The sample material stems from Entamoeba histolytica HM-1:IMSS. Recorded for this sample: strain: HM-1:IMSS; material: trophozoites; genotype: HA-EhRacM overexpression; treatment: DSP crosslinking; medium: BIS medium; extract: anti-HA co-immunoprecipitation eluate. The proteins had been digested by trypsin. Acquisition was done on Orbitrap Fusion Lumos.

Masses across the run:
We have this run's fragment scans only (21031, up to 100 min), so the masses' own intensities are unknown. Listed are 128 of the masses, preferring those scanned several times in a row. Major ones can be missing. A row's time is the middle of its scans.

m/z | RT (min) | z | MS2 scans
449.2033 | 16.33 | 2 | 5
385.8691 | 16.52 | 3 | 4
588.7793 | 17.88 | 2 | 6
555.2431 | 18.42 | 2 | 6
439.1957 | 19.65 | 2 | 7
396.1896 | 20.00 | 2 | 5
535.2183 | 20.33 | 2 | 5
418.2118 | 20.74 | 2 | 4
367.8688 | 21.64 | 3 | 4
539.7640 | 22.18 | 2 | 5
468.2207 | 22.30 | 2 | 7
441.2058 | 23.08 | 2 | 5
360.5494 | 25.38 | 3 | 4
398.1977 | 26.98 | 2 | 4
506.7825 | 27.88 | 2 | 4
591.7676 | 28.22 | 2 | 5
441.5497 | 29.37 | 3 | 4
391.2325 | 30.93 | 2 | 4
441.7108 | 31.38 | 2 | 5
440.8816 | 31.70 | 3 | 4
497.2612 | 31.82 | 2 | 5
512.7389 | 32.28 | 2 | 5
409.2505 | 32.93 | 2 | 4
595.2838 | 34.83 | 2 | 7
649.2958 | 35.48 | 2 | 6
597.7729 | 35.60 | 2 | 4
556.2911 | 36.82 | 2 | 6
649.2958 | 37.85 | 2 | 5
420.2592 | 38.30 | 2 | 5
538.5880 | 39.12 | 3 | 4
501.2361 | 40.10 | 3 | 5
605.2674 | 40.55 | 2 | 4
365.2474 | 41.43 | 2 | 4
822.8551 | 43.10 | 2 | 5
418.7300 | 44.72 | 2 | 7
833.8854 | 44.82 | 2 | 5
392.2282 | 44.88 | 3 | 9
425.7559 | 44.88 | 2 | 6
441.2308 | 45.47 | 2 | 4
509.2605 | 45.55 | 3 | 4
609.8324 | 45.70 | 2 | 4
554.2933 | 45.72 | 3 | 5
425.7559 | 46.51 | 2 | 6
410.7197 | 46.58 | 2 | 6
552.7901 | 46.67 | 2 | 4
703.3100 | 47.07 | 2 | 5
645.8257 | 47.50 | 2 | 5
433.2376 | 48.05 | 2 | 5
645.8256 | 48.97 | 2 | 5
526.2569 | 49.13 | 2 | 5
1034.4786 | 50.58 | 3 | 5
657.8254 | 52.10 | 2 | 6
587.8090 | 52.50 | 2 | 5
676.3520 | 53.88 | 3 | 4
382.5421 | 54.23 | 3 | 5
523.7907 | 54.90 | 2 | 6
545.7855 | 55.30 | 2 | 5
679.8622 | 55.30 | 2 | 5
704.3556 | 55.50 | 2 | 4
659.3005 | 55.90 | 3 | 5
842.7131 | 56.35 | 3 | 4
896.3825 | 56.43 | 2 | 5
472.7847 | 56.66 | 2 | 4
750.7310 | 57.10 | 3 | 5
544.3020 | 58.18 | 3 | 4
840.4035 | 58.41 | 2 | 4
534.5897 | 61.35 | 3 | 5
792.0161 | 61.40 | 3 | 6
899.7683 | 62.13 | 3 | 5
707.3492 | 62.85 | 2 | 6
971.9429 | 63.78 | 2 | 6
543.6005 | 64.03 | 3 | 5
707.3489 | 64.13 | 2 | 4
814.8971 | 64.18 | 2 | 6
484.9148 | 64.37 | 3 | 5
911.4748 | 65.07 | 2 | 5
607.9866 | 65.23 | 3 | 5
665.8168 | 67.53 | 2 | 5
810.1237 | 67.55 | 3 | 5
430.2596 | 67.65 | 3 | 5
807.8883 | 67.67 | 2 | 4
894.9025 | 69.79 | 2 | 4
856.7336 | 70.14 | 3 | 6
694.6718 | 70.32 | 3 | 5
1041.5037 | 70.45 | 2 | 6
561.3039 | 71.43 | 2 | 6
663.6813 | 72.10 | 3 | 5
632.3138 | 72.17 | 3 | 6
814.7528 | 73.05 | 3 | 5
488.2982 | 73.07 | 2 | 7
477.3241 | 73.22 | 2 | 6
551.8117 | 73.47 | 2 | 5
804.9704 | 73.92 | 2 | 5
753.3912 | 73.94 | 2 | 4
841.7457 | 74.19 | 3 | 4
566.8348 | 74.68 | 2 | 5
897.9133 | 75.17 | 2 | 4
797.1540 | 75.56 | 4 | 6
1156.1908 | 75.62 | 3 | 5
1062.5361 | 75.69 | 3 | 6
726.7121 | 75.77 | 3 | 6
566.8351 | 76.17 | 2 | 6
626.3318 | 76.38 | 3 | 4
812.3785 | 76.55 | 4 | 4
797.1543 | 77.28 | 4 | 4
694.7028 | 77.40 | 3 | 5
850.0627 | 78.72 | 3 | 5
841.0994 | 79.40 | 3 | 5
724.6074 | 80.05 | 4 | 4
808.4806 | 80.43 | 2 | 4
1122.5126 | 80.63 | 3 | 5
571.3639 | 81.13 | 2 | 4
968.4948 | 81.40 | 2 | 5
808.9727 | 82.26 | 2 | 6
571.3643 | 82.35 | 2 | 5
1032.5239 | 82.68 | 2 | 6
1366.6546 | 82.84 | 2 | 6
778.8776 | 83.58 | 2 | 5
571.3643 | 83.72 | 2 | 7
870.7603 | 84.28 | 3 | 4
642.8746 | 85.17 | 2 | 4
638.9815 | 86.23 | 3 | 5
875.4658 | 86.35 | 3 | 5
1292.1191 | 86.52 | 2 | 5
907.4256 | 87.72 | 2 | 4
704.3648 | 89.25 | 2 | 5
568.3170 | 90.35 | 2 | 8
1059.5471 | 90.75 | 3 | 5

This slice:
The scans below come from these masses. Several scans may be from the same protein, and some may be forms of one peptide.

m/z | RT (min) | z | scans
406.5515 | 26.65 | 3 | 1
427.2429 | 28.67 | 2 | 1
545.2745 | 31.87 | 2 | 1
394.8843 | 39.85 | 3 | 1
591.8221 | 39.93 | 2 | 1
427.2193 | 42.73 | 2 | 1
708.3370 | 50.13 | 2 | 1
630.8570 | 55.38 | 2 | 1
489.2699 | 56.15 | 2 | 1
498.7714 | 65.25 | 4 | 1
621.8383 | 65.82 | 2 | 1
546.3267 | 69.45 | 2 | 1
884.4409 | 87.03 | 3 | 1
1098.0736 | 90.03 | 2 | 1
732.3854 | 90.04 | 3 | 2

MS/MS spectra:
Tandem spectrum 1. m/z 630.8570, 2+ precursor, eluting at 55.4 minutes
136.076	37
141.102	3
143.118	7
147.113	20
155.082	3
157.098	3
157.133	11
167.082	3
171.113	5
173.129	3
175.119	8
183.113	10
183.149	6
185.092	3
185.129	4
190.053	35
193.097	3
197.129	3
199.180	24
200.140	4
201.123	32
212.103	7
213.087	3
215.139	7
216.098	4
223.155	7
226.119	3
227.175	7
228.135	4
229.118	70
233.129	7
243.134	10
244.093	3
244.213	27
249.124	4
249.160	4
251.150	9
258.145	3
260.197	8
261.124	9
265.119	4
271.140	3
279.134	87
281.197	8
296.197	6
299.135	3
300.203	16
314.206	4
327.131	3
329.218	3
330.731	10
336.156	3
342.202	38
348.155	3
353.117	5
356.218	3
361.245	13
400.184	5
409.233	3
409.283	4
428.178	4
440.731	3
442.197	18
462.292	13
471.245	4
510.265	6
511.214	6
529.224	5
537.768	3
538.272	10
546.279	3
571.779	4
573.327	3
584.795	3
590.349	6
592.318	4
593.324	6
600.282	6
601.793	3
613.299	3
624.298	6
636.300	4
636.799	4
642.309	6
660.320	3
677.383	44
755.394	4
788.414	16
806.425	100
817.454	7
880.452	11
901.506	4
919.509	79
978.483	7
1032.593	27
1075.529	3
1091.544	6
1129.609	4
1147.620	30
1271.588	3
ID: IDIIESQTTLK, probability 99%
Fragment matches: {"y1": 147.11, "y2": 260.20, "y3": 361.25, "y4": 462.29, "y5": 590.35, "y6": 677.38, "y7": 806.43, "y8": 919.51, "y9": 1032.59, "y10": 1147.62, "b2": 229.12, "b3": 342.20, "y5-NH3": 573.33, "y7-H2O": 788.41, "y8-H2O": 901.51, "y10-H2O": 1129.61, "a2": 201.12, "a3": 314.21, "TL-H2O internal": 197.13, "II-CO internal": 199.18, "TL internal": 215.14, "SQ internal": 216.10, "II internal": 227.18, "IE internal": 243.13, "IIE internal": 356.22, "DIIE internal": 471.25}

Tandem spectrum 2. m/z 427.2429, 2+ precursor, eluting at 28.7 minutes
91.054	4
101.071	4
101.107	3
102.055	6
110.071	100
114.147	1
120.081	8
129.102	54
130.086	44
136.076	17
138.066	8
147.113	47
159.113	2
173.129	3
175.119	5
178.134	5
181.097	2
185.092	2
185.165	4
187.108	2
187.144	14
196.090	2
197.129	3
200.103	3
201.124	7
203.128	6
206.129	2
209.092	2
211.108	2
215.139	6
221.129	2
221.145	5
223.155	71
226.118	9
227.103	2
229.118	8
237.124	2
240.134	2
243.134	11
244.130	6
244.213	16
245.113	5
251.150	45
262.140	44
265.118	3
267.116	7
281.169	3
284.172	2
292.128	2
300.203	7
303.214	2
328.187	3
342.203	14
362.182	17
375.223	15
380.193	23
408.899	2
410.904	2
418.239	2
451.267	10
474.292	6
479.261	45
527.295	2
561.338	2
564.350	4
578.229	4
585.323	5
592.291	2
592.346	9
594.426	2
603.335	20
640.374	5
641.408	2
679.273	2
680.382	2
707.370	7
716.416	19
ID: HIEVIDK, probability 99%
Fragment matches: {"y1": 147.11, "y2": 262.14, "y3": 375.22, "y4": 474.29, "y5": 603.34, "y6": 716.42, "b2": 251.15, "b3": 380.19, "b4": 479.26, "b4++": 240.13, "b5": 592.35, "b6": 707.37, "y1-H2O": 129.10, "y1-NH3": 130.09, "y2-H2O": 244.13, "y2-NH3": 245.11, "y5-H2O": 585.32, "b3-H2O": 362.18, "a2": 223.16, "a4": 451.27, "a5": 564.35, "parent-H2O++": 418.24, "EV-CO internal": 201.12, "EV-H2O internal": 211.11, "IE-CO internal": 215.14, "EV internal": 229.12, "IE internal": 243.13, "VID internal": 328.19, "IEV internal": 342.20, "Imm-K": 101.11, "Imm-E": 102.06, "Imm-H": 110.07}

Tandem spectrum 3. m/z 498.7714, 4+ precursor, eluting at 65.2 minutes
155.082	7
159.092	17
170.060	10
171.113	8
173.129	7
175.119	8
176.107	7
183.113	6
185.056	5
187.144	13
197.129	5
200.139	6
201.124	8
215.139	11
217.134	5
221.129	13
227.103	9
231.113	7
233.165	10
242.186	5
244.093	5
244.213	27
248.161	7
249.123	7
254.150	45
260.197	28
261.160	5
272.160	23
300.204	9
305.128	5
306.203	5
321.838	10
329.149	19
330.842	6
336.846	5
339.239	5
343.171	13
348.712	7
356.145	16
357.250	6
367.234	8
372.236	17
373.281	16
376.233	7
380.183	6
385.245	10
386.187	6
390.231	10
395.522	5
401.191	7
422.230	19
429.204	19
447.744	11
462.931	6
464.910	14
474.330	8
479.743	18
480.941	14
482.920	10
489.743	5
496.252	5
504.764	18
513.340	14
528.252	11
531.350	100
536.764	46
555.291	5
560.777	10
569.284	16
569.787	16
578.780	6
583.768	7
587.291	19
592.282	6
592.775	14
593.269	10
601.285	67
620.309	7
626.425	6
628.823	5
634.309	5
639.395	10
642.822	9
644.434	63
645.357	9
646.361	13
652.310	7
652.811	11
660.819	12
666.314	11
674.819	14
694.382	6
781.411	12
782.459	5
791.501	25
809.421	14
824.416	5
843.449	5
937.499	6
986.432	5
ID: SKRPGIGM(+15.99)DNEFLGTLLK, probability 99%
Fragment matches: {"y2": 260.20, "y3": 373.28, "y3++": 187.14, "y4": 474.33, "y5": 531.35, "y6": 644.43, "y7": 791.50, "b3": 372.24, "b5+++": 176.11, "b6": 639.40, "b7++": 348.71, "b8": 843.45, "b8++": 422.23, "b9++": 479.74, "b10++": 536.76, "b11++": 601.29, "b11+++": 401.19, "b12++": 674.82, "y2-H2O": 242.19, "y5-H2O": 513.34, "y6-H2O": 626.43, "b10-NH3++": 528.25, "b11-H2O++": 592.28, "b11-NH3++": 592.78, "PG internal": 155.08, "GI internal": 171.11, "TL-H2O internal": 197.13, "TL internal": 215.14, "FL-CO internal": 233.17, "NE internal": 244.09, "LGT-H2O internal": 254.15, "FL internal": 261.16, "LGT internal": 272.16, "LGTL internal": 385.25}

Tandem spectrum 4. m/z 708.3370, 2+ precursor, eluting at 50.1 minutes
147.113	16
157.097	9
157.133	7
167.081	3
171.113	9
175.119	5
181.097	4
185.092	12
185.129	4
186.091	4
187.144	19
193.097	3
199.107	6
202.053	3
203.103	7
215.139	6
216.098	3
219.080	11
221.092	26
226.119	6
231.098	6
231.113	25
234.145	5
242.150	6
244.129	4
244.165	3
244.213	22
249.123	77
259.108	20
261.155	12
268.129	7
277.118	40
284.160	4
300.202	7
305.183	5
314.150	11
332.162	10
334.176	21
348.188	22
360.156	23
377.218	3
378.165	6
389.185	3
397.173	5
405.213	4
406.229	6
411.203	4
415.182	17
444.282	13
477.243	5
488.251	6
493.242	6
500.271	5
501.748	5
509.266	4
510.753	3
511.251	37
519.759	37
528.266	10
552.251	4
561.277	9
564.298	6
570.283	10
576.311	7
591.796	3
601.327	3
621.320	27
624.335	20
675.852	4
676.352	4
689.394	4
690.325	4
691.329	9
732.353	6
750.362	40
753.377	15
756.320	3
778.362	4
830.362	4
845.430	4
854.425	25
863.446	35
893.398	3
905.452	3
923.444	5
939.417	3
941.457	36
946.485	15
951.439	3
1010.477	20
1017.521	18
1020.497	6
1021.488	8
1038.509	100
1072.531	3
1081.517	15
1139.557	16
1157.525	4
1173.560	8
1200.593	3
ID: EFTPSTEIYSNK, probability 99%
Fragment matches: {"y1": 147.11, "y2": 261.16, "y3": 348.19, "y4": 511.25, "y5": 624.34, "y6": 753.38, "y7": 854.43, "y8": 941.46, "y9": 1038.51, "y9++": 519.76, "y10": 1139.56, "y10++": 570.28, "b2": 277.12, "b3": 378.17, "y2-NH3": 244.13, "y4-H2O": 493.24, "y8-H2O": 923.44, "y9-H2O": 1020.50, "y9-NH3": 1021.49, "y9-H2O++": 510.75, "y10-H2O++": 561.28, "b2-H2O": 259.11, "b3-H2O": 360.16, "a2": 249.12, "PS-CO internal": 157.10, "PS-H2O internal": 167.08, "TP-CO internal": 171.11, "TP-H2O internal": 181.10, "PS internal": 185.09, "TP internal": 199.11, "TE-CO internal": 203.10, "TE internal": 231.10, "PSTE internal": 415.18, "PSTEI internal": 528.27, "PSTEIY internal": 691.33}

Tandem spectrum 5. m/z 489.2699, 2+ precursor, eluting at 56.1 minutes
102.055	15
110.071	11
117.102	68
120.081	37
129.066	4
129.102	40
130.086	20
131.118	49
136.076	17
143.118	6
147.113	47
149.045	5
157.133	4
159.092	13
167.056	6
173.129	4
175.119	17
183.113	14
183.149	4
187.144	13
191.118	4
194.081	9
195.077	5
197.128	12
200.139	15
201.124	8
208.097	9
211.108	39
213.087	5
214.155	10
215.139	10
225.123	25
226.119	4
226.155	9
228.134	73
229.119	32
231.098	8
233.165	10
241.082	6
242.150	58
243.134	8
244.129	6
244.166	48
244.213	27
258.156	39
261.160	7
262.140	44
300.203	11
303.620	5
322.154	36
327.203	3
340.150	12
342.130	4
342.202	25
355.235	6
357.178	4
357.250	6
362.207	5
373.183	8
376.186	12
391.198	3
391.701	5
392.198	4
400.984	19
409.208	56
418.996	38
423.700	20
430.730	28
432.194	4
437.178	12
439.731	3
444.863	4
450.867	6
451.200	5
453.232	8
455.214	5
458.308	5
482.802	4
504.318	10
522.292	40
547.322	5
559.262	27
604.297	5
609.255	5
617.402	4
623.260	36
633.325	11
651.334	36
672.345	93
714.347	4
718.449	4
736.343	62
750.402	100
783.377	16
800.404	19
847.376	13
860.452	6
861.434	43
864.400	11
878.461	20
ID: VQVELFDK, probability 99%
Fragment matches: {"y1": 147.11, "y2": 262.14, "y3": 409.21, "y4": 522.29, "y5": 651.33, "y6": 750.40, "y7": 878.46, "y7++": 439.73, "b2": 228.13, "b3": 327.20, "y1-H2O": 129.10, "y1-NH3": 130.09, "y2-H2O": 244.13, "y3-H2O": 391.20, "y5-H2O": 633.33, "y7-H2O": 860.45, "y7-NH3": 861.43, "y7-H2O++": 430.73, "b2-NH3": 211.11, "a2": 200.14, "VEL internal": 342.20, "QVE internal": 357.18, "LFD internal": 376.19, "Imm-E": 102.06, "Imm-F": 120.08}
Probable co-eluting peptide: IQLWDM(+15.99)R (2+), giving y1 175.12, b2 242.15, y2 322.15, b3 355.24, y3 437.18, y4 623.26, y5 736.34, y6 864.40

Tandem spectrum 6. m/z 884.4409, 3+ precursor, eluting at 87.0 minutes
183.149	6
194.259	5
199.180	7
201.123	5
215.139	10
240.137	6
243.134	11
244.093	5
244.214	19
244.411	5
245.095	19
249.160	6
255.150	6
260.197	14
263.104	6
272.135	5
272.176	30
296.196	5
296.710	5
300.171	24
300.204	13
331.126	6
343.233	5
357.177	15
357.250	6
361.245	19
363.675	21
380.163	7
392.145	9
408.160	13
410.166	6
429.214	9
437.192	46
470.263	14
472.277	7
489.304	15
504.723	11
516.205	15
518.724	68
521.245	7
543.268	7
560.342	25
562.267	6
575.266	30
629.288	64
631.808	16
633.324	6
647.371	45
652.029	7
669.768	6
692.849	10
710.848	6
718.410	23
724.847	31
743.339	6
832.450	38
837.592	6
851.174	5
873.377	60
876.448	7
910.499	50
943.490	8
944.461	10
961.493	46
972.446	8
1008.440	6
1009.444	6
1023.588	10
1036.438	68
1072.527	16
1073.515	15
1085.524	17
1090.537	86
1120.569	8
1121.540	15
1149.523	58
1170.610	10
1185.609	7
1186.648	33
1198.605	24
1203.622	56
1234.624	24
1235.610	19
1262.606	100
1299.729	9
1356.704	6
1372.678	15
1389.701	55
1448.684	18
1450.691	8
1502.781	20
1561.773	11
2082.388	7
ID: DRDELPM(+15.99)YLIWLEENASAQTLK, probability 99%
Fragment matches: {"y2": 260.20, "y3": 361.25, "y4": 489.30, "y5": 560.34, "y6": 647.37, "y7": 718.41, "y8": 832.45, "y9": 961.49, "y10": 1090.54, "y11": 1203.62, "y12": 1389.70, "y13": 1502.78, "b2": 272.14, "b4": 516.21, "b5": 629.29, "b6++": 363.68, "b7": 873.38, "b7++": 437.19, "b8": 1036.44, "b8++": 518.72, "b9": 1149.52, "b9++": 575.27, "b10": 1262.61, "b10++": 631.81, "b11": 1448.68, "b11++": 724.85, "b12": 1561.77, "y3-H2O": 343.23, "y4-NH3": 472.28, "y9-H2O": 943.49, "y9-NH3": 944.46, "y10-H2O": 1072.53, "y10-NH3": 1073.52, "y11-H2O": 1185.61, "y12-NH3": 1372.68, "b8-CH4SO": 972.45, "b9-CH4SO": 1085.52, "b10-CH4SO": 1198.61, "a8": 1008.44, "TL internal": 215.14, "EL internal": 243.13, "EN internal": 244.09, "PM(+15.99) internal": 245.10, "IW-CO internal": 272.18, "IW internal": 300.17, "PM(+15.99)Y internal": 408.16, "WLE internal": 429.21, "LPM(+15.99)Y internal": 521.25, "a8 isotope": 1009.44}
Probable co-eluting peptide: LDQLIYIPLPDLEAR (2+), giving b3 357.18, b4 470.26, y8 910.50, y9 1023.59, y10 1186.65, y11 1299.73

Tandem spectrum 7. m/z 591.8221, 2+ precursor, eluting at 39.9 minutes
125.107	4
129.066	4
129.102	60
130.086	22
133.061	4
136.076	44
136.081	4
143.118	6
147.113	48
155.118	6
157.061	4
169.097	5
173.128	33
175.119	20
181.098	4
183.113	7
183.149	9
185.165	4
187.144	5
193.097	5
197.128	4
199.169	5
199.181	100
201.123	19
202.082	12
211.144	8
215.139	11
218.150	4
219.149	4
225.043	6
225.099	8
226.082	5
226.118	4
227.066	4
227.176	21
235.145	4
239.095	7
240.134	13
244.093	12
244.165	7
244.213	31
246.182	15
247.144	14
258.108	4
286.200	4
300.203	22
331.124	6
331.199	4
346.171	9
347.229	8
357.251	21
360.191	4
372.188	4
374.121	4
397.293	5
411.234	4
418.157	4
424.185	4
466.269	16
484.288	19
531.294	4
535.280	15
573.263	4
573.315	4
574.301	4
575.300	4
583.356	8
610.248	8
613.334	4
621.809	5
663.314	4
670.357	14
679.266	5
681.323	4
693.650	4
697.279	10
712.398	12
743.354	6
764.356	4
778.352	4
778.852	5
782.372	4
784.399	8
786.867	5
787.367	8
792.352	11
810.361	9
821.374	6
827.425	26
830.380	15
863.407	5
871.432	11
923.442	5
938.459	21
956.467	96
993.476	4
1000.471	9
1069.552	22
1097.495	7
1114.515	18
ID: IIEDEVHSLK, probability 99%
Fragment matches: {"y1": 147.11, "y3": 347.23, "y4": 484.29, "y5": 583.36, "y6": 712.40, "y7": 827.43, "y8": 956.47, "y9": 1069.55, "y9++": 535.28, "b2": 227.18, "b8": 923.44, "y1-H2O": 129.10, "y1-NH3": 130.09, "y8-H2O": 938.46, "a2": 199.18, "EDE internal": 374.12}

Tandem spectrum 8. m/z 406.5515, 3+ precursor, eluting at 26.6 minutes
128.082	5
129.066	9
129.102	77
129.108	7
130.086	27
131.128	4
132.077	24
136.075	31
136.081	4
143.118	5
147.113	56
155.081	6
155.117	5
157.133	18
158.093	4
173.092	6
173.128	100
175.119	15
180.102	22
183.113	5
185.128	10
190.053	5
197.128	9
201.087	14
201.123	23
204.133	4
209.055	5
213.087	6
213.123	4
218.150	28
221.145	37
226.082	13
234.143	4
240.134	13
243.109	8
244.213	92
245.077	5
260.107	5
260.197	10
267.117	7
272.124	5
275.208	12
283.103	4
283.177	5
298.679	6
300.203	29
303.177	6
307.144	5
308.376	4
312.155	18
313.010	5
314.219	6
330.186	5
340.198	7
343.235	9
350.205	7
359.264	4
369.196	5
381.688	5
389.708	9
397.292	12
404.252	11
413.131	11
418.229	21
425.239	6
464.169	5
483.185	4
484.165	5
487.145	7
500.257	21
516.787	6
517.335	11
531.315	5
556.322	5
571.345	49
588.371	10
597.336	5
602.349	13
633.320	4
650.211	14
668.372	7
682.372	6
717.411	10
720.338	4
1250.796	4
ID: SIQGDEAIEKK, probability 99%
Fragment matches: {"y1": 147.11, "y2": 275.21, "y3": 404.25, "y4": 517.34, "y5": 588.37, "y6": 717.41, "b2": 201.12, "y1-H2O": 129.10, "y1-NH3": 130.09, "y5-NH3": 571.35, "y6-H2O++": 350.21, "y9-H2O++": 500.26, "b2-H2O": 183.11, "b3-NH3": 312.16, "a2": 173.13}

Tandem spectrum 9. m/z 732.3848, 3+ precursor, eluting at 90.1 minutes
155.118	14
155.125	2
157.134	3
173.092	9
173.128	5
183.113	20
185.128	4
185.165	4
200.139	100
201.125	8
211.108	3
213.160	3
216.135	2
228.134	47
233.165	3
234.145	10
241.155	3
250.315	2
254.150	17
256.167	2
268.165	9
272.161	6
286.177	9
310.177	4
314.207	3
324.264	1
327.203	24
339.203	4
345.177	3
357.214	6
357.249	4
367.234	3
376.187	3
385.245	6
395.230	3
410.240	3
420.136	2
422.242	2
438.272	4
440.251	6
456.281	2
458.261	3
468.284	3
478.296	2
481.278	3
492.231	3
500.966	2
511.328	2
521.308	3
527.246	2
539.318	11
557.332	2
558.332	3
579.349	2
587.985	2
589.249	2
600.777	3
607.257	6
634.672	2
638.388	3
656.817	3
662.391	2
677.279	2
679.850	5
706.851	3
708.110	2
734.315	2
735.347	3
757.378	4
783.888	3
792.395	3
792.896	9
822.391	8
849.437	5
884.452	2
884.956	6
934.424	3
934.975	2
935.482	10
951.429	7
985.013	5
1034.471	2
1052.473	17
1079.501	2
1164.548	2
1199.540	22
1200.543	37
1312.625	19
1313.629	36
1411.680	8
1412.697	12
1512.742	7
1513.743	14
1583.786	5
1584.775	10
ID: NLVTALATVIFTESKDEESK, probability 99%
Fragment matches: {"y2": 234.15, "y4": 492.23, "y5": 607.26, "y6": 735.35, "y7": 822.39, "y8": 951.43, "y9": 1052.47, "y10": 1199.54, "y11": 1312.63, "y11++": 656.82, "y13": 1512.74, "y14": 1583.79, "y14++": 792.40, "y16++": 884.45, "y17++": 934.98, "b2": 228.13, "b3": 327.20, "y2-H2O": 216.14, "y3-H2O": 345.18, "y3-H2O++": 173.09, "y5-H2O": 589.25, "y9-H2O": 1034.47, "y14-NH3++": 783.89, "b2-NH3": 211.11, "b3-NH3": 310.18, "b4-H2O": 410.24, "b5-H2O": 481.28, "a2": 200.14, "AL-CO internal": 157.13, "VT-CO internal": 173.13, "VT-H2O internal": 183.11, "AL internal": 185.13, "LV-CO internal": 185.17, "VT internal": 201.13, "LV internal": 213.16, "VTA-H2O internal": 254.15, "ALA internal": 256.17, "TAL-H2O internal": 268.17, "VTA internal": 272.16, "TAL internal": 286.18, "LVT internal": 314.21, "TALA internal": 357.21, "LVTA internal": 385.25}

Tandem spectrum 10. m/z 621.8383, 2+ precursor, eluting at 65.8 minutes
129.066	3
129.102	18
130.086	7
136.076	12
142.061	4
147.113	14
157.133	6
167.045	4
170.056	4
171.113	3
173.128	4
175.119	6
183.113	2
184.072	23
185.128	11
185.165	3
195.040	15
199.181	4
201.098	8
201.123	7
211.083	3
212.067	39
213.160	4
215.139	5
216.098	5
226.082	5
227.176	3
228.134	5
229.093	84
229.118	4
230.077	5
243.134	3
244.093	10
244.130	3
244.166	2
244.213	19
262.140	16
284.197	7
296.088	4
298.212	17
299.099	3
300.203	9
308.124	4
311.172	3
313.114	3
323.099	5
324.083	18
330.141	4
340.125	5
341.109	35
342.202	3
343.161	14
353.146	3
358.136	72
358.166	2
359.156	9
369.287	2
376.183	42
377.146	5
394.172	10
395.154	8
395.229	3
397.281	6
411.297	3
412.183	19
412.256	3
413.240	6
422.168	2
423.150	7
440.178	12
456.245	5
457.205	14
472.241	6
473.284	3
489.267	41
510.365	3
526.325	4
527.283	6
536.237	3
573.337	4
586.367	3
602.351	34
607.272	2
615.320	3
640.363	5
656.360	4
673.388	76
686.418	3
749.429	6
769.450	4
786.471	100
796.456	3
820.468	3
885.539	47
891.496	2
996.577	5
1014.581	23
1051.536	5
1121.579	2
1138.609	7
ID: NNEVIALLNDK, probability 99%
Fragment matches: {"y1": 147.11, "y2": 262.14, "y3": 376.18, "y4": 489.27, "y5": 602.35, "y6": 673.39, "y7": 786.47, "y8": 885.54, "y9": 1014.58, "b2": 229.09, "b3": 358.14, "b4": 457.21, "y1-H2O": 129.10, "y1-NH3": 130.09, "y2-H2O": 244.13, "y3-NH3": 359.16, "y4-NH3": 472.24, "y6-NH3": 656.36, "y7-NH3": 769.45, "y9-H2O": 996.58, "b2-H2O": 211.08, "b2-NH3": 212.07, "b3-H2O": 340.13, "b3-NH3": 341.11, "b4-NH3": 440.18, "a2": 201.10, "a3": 330.14, "IA-CO internal": 157.13, "IA internal": 185.13, "VI-CO internal": 185.17, "LL-CO internal": 199.18, "EV-CO internal": 201.12, "VI internal": 213.16, "NE-CO internal": 216.10, "NE-H2O internal": 226.08, "LL internal": 227.18, "LN internal": 228.13, "EV internal": 229.12, "ND internal": 230.08, "NE internal": 244.09, "VIA internal": 284.20, "IAL internal": 298.21, "EVI internal": 342.20, "NEV internal": 343.16, "VIAL internal": 397.28, "IALL internal": 411.30, "ALLN internal": 412.26, "EVIA internal": 413.24, "NEVI internal": 456.25}

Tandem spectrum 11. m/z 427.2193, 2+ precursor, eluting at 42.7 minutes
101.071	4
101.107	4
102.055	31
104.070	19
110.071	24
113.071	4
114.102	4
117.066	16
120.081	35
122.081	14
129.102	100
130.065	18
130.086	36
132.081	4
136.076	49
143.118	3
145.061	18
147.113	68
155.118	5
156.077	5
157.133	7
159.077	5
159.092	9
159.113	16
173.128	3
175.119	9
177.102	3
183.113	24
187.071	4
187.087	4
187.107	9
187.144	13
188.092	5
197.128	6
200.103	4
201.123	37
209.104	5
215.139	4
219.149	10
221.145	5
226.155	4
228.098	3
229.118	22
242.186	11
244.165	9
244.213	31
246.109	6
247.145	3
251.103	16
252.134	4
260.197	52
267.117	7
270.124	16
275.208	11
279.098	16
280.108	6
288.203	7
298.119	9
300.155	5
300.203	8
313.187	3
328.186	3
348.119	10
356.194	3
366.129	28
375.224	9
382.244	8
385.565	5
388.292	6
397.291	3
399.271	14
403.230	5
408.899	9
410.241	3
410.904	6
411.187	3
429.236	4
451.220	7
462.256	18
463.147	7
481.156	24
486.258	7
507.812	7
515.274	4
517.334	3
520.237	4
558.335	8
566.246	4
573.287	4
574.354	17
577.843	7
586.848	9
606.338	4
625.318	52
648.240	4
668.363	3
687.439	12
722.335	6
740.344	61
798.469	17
ID: LDYSDIK, probability 99%
Fragment matches: {"y1": 147.11, "y2": 260.20, "y3": 375.22, "y4": 462.26, "y5": 625.32, "y6": 740.34, "b2": 229.12, "y1-H2O": 129.10, "y1-NH3": 130.09, "y2-H2O": 242.19, "y6-H2O": 722.34, "a2": 201.12, "DYS-H2O internal": 348.12, "DYS internal": 366.13, "DYSD internal": 481.16, "Imm-K": 101.11, "Imm-Y": 136.08}

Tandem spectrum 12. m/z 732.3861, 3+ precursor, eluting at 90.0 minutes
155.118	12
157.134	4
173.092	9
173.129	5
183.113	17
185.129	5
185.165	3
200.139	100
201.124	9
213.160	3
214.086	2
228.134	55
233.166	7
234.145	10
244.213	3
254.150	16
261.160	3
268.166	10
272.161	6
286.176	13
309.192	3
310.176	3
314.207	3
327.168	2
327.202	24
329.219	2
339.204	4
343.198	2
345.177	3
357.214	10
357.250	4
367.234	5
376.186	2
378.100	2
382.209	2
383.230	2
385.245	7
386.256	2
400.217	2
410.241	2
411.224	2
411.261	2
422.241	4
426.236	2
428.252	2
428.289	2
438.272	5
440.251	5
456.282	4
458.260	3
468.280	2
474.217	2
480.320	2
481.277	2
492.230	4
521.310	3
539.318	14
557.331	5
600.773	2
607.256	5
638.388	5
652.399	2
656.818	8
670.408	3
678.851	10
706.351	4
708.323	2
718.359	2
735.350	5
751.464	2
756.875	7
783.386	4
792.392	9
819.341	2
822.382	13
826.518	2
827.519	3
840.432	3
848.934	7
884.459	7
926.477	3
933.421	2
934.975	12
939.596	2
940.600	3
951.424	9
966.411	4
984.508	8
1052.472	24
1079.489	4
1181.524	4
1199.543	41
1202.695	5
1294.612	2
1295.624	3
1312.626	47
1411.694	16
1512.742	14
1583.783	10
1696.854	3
The same precursor as scan 9 and at about the same time. Recurring here: scan 9's y10, y11, y11++, y13, y14, y14++, y16++ and y17++.
ID: NLVTALATVIFTESKDEESK, probability 99%
Fragment matches: {"y2": 234.15, "y4": 492.23, "y5": 607.26, "y6": 735.35, "y7": 822.38, "y8": 951.42, "y9": 1052.47, "y10": 1199.54, "y11": 1312.63, "y11++": 656.82, "y12": 1411.69, "y12++": 706.35, "y13": 1512.74, "y13++": 756.88, "y14": 1583.78, "y14++": 792.39, "y15": 1696.85, "y15++": 848.93, "y16++": 884.46, "y17++": 934.98, "y18++": 984.51, "b2": 228.13, "b3": 327.20, "b4": 428.25, "y3-H2O": 345.18, "y3-H2O++": 173.09, "y4-H2O": 474.22, "y8-H2O": 933.42, "y10-H2O": 1181.52, "y11-H2O": 1294.61, "y14-H2O++": 783.39, "b3-H2O": 309.19, "b3-NH3": 310.18, "b4-H2O": 410.24, "b4-NH3": 411.22, "b5-H2O": 481.28, "a2": 200.14, "AL-CO internal": 157.13, "VT-CO internal": 173.13, "VT-H2O internal": 183.11, "AL internal": 185.13, "LV-CO internal": 185.17, "VT internal": 201.12, "LV internal": 213.16, "IF-CO internal": 233.17, "VTA-H2O internal": 254.15, "IF internal": 261.16, "TAL-H2O internal": 268.17, "VTA internal": 272.16, "TAL internal": 286.18, "LVT internal": 314.21, "TALA internal": 357.21, "LVTA internal": 385.25, "y11-H2O isotope": 1295.62}

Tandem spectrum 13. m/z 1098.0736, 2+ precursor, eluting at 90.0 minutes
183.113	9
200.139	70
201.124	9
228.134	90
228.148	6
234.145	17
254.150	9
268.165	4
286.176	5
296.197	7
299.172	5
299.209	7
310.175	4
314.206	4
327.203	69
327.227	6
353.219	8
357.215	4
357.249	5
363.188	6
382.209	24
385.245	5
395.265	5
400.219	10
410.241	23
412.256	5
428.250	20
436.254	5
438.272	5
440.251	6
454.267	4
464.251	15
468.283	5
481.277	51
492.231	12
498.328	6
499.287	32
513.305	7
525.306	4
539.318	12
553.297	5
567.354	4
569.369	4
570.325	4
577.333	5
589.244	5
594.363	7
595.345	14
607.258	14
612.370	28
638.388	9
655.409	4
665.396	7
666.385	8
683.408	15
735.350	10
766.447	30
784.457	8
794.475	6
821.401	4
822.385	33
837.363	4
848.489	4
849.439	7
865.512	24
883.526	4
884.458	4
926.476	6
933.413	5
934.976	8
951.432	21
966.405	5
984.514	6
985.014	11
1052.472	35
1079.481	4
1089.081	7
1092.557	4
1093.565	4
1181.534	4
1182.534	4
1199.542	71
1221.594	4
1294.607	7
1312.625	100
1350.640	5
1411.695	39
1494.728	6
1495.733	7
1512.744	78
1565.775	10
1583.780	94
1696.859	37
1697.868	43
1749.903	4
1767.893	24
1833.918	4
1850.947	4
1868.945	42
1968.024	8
Same neutral mass as scan 9, at another charge and at about the same time. Recurring here: scan 9's y8, y9, y10, y11, y13, y14, y16++ and y17++.
ID: NLVTALATVIFTESKDEESK, probability 99%
Fragment matches: {"y2": 234.15, "y3": 363.19, "y4": 492.23, "y5": 607.26, "y6": 735.35, "y7": 822.39, "y8": 951.43, "y9": 1052.47, "y10": 1199.54, "y11": 1312.63, "y12": 1411.70, "y13": 1512.74, "y14": 1583.78, "y15": 1696.86, "y16": 1767.89, "y16++": 884.46, "y17": 1868.95, "y17++": 934.98, "y18": 1968.02, "y18++": 984.51, "b2": 228.13, "b3": 327.20, "b4": 428.25, "b5": 499.29, "b6": 612.37, "b7": 683.41, "b8": 784.46, "b9": 883.53, "y5-H2O": 589.24, "y8-H2O": 933.41, "y10-H2O": 1181.53, "y11-H2O": 1294.61, "y13-H2O": 1494.73, "y14-H2O": 1565.78, "y16-H2O": 1749.90, "y17-H2O": 1850.95, "b3-NH3": 310.18, "b4-H2O": 410.24, "b5-H2O": 481.28, "b6-H2O": 594.36, "b6-NH3": 595.35, "b7-H2O": 665.40, "b7-NH3": 666.39, "b8-H2O": 766.45, "b9-H2O": 865.51, "a2": 200.14, "a3": 299.21, "parent-H2O++": 1089.08, "VT-H2O internal": 183.11, "VT internal": 201.12, "TAL-H2O internal": 268.17, "TAL internal": 286.18, "LVT-H2O internal": 296.20, "LVT internal": 314.21, "TALA internal": 357.22, "LVTA internal": 385.25, "y18++ isotope": 985.01, "y10-H2O isotope": 1182.53, "y13-H2O isotope": 1495.73, "y15 isotope": 1697.87}

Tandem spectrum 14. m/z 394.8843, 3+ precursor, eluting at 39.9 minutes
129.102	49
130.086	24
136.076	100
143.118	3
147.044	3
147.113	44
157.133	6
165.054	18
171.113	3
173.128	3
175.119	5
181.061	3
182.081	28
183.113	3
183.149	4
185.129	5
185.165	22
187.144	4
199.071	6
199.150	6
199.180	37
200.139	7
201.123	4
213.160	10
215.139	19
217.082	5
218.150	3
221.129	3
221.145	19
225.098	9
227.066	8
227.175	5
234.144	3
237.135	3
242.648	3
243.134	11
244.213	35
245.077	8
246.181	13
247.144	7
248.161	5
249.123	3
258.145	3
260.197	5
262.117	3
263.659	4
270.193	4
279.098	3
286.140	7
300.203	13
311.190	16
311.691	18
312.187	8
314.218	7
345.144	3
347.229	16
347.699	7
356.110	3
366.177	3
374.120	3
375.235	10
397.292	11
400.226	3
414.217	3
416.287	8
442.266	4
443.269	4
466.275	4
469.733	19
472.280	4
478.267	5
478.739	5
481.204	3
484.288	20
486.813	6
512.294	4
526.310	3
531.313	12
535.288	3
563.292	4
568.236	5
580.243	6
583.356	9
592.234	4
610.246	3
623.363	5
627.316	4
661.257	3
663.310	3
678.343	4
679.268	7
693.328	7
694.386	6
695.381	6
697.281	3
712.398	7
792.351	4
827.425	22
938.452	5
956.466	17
Same neutral mass as scan 7, at another charge and at about the same time. The peaks in common include that scan's b2, y1, y3, y4, y5, y6, y7 and y8.
ID: IIEDEVHSLK, probability 99%
Fragment matches: {"y1": 147.11, "y2": 260.20, "y3": 347.23, "y4": 484.29, "y4++": 242.65, "y5": 583.36, "y6": 712.40, "y7": 827.43, "y7++": 414.22, "y8": 956.47, "y8++": 478.74, "b2": 227.18, "y1-H2O": 129.10, "y1-NH3": 130.09, "y4-H2O": 466.28, "y6-H2O": 694.39, "y6-H2O++": 347.70, "y8-H2O": 938.45, "y8-H2O++": 469.73, "a2": 199.18, "EDE-H2O internal": 356.11, "EVH internal": 366.18, "EDE internal": 374.12, "DEVH internal": 481.20}

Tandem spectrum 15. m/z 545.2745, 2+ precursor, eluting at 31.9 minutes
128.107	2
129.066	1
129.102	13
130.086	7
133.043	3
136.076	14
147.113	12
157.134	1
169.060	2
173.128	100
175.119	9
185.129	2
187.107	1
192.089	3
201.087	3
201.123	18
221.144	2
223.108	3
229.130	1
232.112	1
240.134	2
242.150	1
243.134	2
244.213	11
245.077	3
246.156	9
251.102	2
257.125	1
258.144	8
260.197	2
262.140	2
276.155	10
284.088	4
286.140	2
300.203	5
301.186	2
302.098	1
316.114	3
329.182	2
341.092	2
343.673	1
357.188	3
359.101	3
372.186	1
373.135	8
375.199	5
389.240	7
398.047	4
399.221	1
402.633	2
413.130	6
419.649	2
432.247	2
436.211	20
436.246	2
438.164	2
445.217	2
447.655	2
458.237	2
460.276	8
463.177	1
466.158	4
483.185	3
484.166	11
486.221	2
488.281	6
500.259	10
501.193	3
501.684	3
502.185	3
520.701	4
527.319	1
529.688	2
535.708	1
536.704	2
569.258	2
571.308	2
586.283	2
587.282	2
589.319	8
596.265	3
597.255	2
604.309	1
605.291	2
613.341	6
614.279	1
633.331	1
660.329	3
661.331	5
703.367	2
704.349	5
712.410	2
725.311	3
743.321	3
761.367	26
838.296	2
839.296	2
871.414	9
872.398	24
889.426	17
Against scan 8, this peptide measures about 128.10 Da lighter. Shared peaks include that scan's b2 and y1. Shifted by that mass: that scan's y3 to 276.16 (y2 here), y4 to 389.24 (y3 here), y5 to 460.28 (y4 here), y6 to 589.32 (y5 here).
ID: SIQGDEAIEK, probability 99%
Fragment matches: {"y1": 147.11, "y2": 276.16, "y3": 389.24, "y4": 460.28, "y5": 589.32, "y6": 704.35, "y7": 761.37, "y8": 889.43, "y8++": 445.22, "b2": 201.12, "b3": 329.18, "y1-H2O": 129.10, "y1-NH3": 130.09, "y2-H2O": 258.14, "y5-H2O": 571.31, "y6-H2O++": 343.67, "y7-H2O++": 372.19, "y8-H2O": 871.41, "y8-NH3": 872.40, "y8-H2O++": 436.21, "a2": 173.13, "a3": 301.19, "AI-CO internal": 157.13, "AI internal": 185.13, "EA internal": 201.09, "IQ internal": 242.15, "IE internal": 243.13, "DE internal": 245.08, "GDE-H2O internal": 284.09, "GDE internal": 302.10, "DEA internal": 316.11, "GDEA internal": 373.14}

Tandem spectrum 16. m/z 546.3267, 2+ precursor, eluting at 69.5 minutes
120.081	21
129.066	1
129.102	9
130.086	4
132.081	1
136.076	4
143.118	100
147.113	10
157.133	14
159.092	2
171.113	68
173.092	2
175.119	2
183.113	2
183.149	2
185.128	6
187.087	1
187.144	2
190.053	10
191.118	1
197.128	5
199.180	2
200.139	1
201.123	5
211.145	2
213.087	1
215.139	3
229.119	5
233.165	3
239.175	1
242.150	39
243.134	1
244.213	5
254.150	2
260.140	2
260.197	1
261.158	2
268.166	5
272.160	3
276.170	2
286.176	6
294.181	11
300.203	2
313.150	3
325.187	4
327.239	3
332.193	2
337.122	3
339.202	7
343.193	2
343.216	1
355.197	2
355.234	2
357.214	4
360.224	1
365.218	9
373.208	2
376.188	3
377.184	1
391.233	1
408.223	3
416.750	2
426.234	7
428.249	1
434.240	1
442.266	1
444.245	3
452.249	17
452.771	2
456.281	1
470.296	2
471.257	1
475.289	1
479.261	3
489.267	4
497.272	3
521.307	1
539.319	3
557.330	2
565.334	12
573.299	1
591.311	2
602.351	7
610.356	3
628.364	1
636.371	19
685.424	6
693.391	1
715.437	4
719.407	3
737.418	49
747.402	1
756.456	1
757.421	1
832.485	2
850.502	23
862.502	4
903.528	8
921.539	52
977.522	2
ID: AVALTALSAFK, probability 99%
Fragment matches: {"y1": 147.11, "y2": 294.18, "y3": 365.22, "y4": 452.25, "y5": 565.33, "y6": 636.37, "y7": 737.42, "y8": 850.50, "y9": 921.54, "b2": 171.11, "b3": 242.15, "b4": 355.23, "b5": 456.28, "y1-H2O": 129.10, "y1-NH3": 130.09, "y2-H2O": 276.17, "y4-H2O": 434.24, "y7-H2O": 719.41, "y8-H2O": 832.49, "y8-H2O++": 416.75, "y9-H2O": 903.53, "a2": 143.12, "a4": 327.24, "AL-CO internal": 157.13, "TA internal": 173.09, "LS-H2O internal": 183.11, "AL internal": 185.13, "LT-CO internal": 187.14, "LT-H2O internal": 197.13, "LS internal": 201.12, "LT internal": 215.14, "ALS-H2O internal": 254.15, "ALT-H2O internal": 268.17, "ALS internal": 272.16, "ALT internal": 286.18, "ALTA internal": 357.21, "TALS internal": 373.21, "Imm-F": 120.08}

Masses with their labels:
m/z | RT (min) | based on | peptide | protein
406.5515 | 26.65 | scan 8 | SIQGDEAIEKK | Eukaryotic translation initiation factor 3 subunit C N-terminal domain-containing protein (C4M3N3)
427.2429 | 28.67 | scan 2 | HIEVIDK | Eukaryotic translation initiation factor 3 subunit C N-terminal domain-containing protein (C4M3N3)
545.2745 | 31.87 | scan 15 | SIQGDEAIEK | Eukaryotic translation initiation factor 3 subunit C N-terminal domain-containing protein (C4M3N3)
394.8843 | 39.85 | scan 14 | IIEDEVHSLK | Eukaryotic translation initiation factor 3 subunit C N-terminal domain-containing protein (C4M3N3)
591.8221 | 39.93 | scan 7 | IIEDEVHSLK | Eukaryotic translation initiation factor 3 subunit C N-terminal domain-containing protein (C4M3N3)
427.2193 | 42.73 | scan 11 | LDYSDIK | Eukaryotic translation initiation factor 3 subunit C N-terminal domain-containing protein (C4M3N3)
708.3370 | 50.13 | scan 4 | EFTPSTEIYSNK | Eukaryotic translation initiation factor 3 subunit C N-terminal domain-containing protein (C4M3N3)
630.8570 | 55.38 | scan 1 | IDIIESQTTLK | Eukaryotic translation initiation factor 3 subunit C N-terminal domain-containing protein (C4M3N3)
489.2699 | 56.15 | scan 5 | VQVELFDK | Eukaryotic translation initiation factor 3 subunit C N-terminal domain-containing protein (C4M3N3)
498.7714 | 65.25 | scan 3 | SKRPGIGM(+15.99)DNEFLGTLLK | Eukaryotic translation initiation factor 3 subunit C N-terminal domain-containing protein (C4M3N3)
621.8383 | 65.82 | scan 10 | NNEVIALLNDK | Eukaryotic translation initiation factor 3 subunit C N-terminal domain-containing protein (C4M3N3)
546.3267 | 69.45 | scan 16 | AVALTALSAFK | Eukaryotic translation initiation factor 3 subunit C N-terminal domain-containing protein (C4M3N3)
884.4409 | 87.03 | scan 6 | DRDELPM(+15.99)YLIWLEENASAQTLK | Eukaryotic translation initiation factor 3 subunit C N-terminal domain-containing protein (C4M3N3)
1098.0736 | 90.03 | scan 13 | NLVTALATVIFTESKDEESK | Eukaryotic translation initiation factor 3 subunit C N-terminal domain-containing protein (C4M3N3)
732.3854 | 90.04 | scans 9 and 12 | NLVTALATVIFTESKDEESK | Eukaryotic translation initiation factor 3 subunit C N-terminal domain-containing protein (C4M3N3)

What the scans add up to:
- Scans 1, 2, 3, 4, 5, 6, 7, 8, 9, 10, 11, 12, 13, 14, 15 and 16: 13 peptides of Eukaryotic translation initiation factor 3 subunit C N-terminal domain-containing protein (EHI_140610, C4M3N3). These scans cover residues 162-187, 192-213, 231-248, 259-269, 282-303, 370-389, 433-443 and 554-571 of its 614 residues.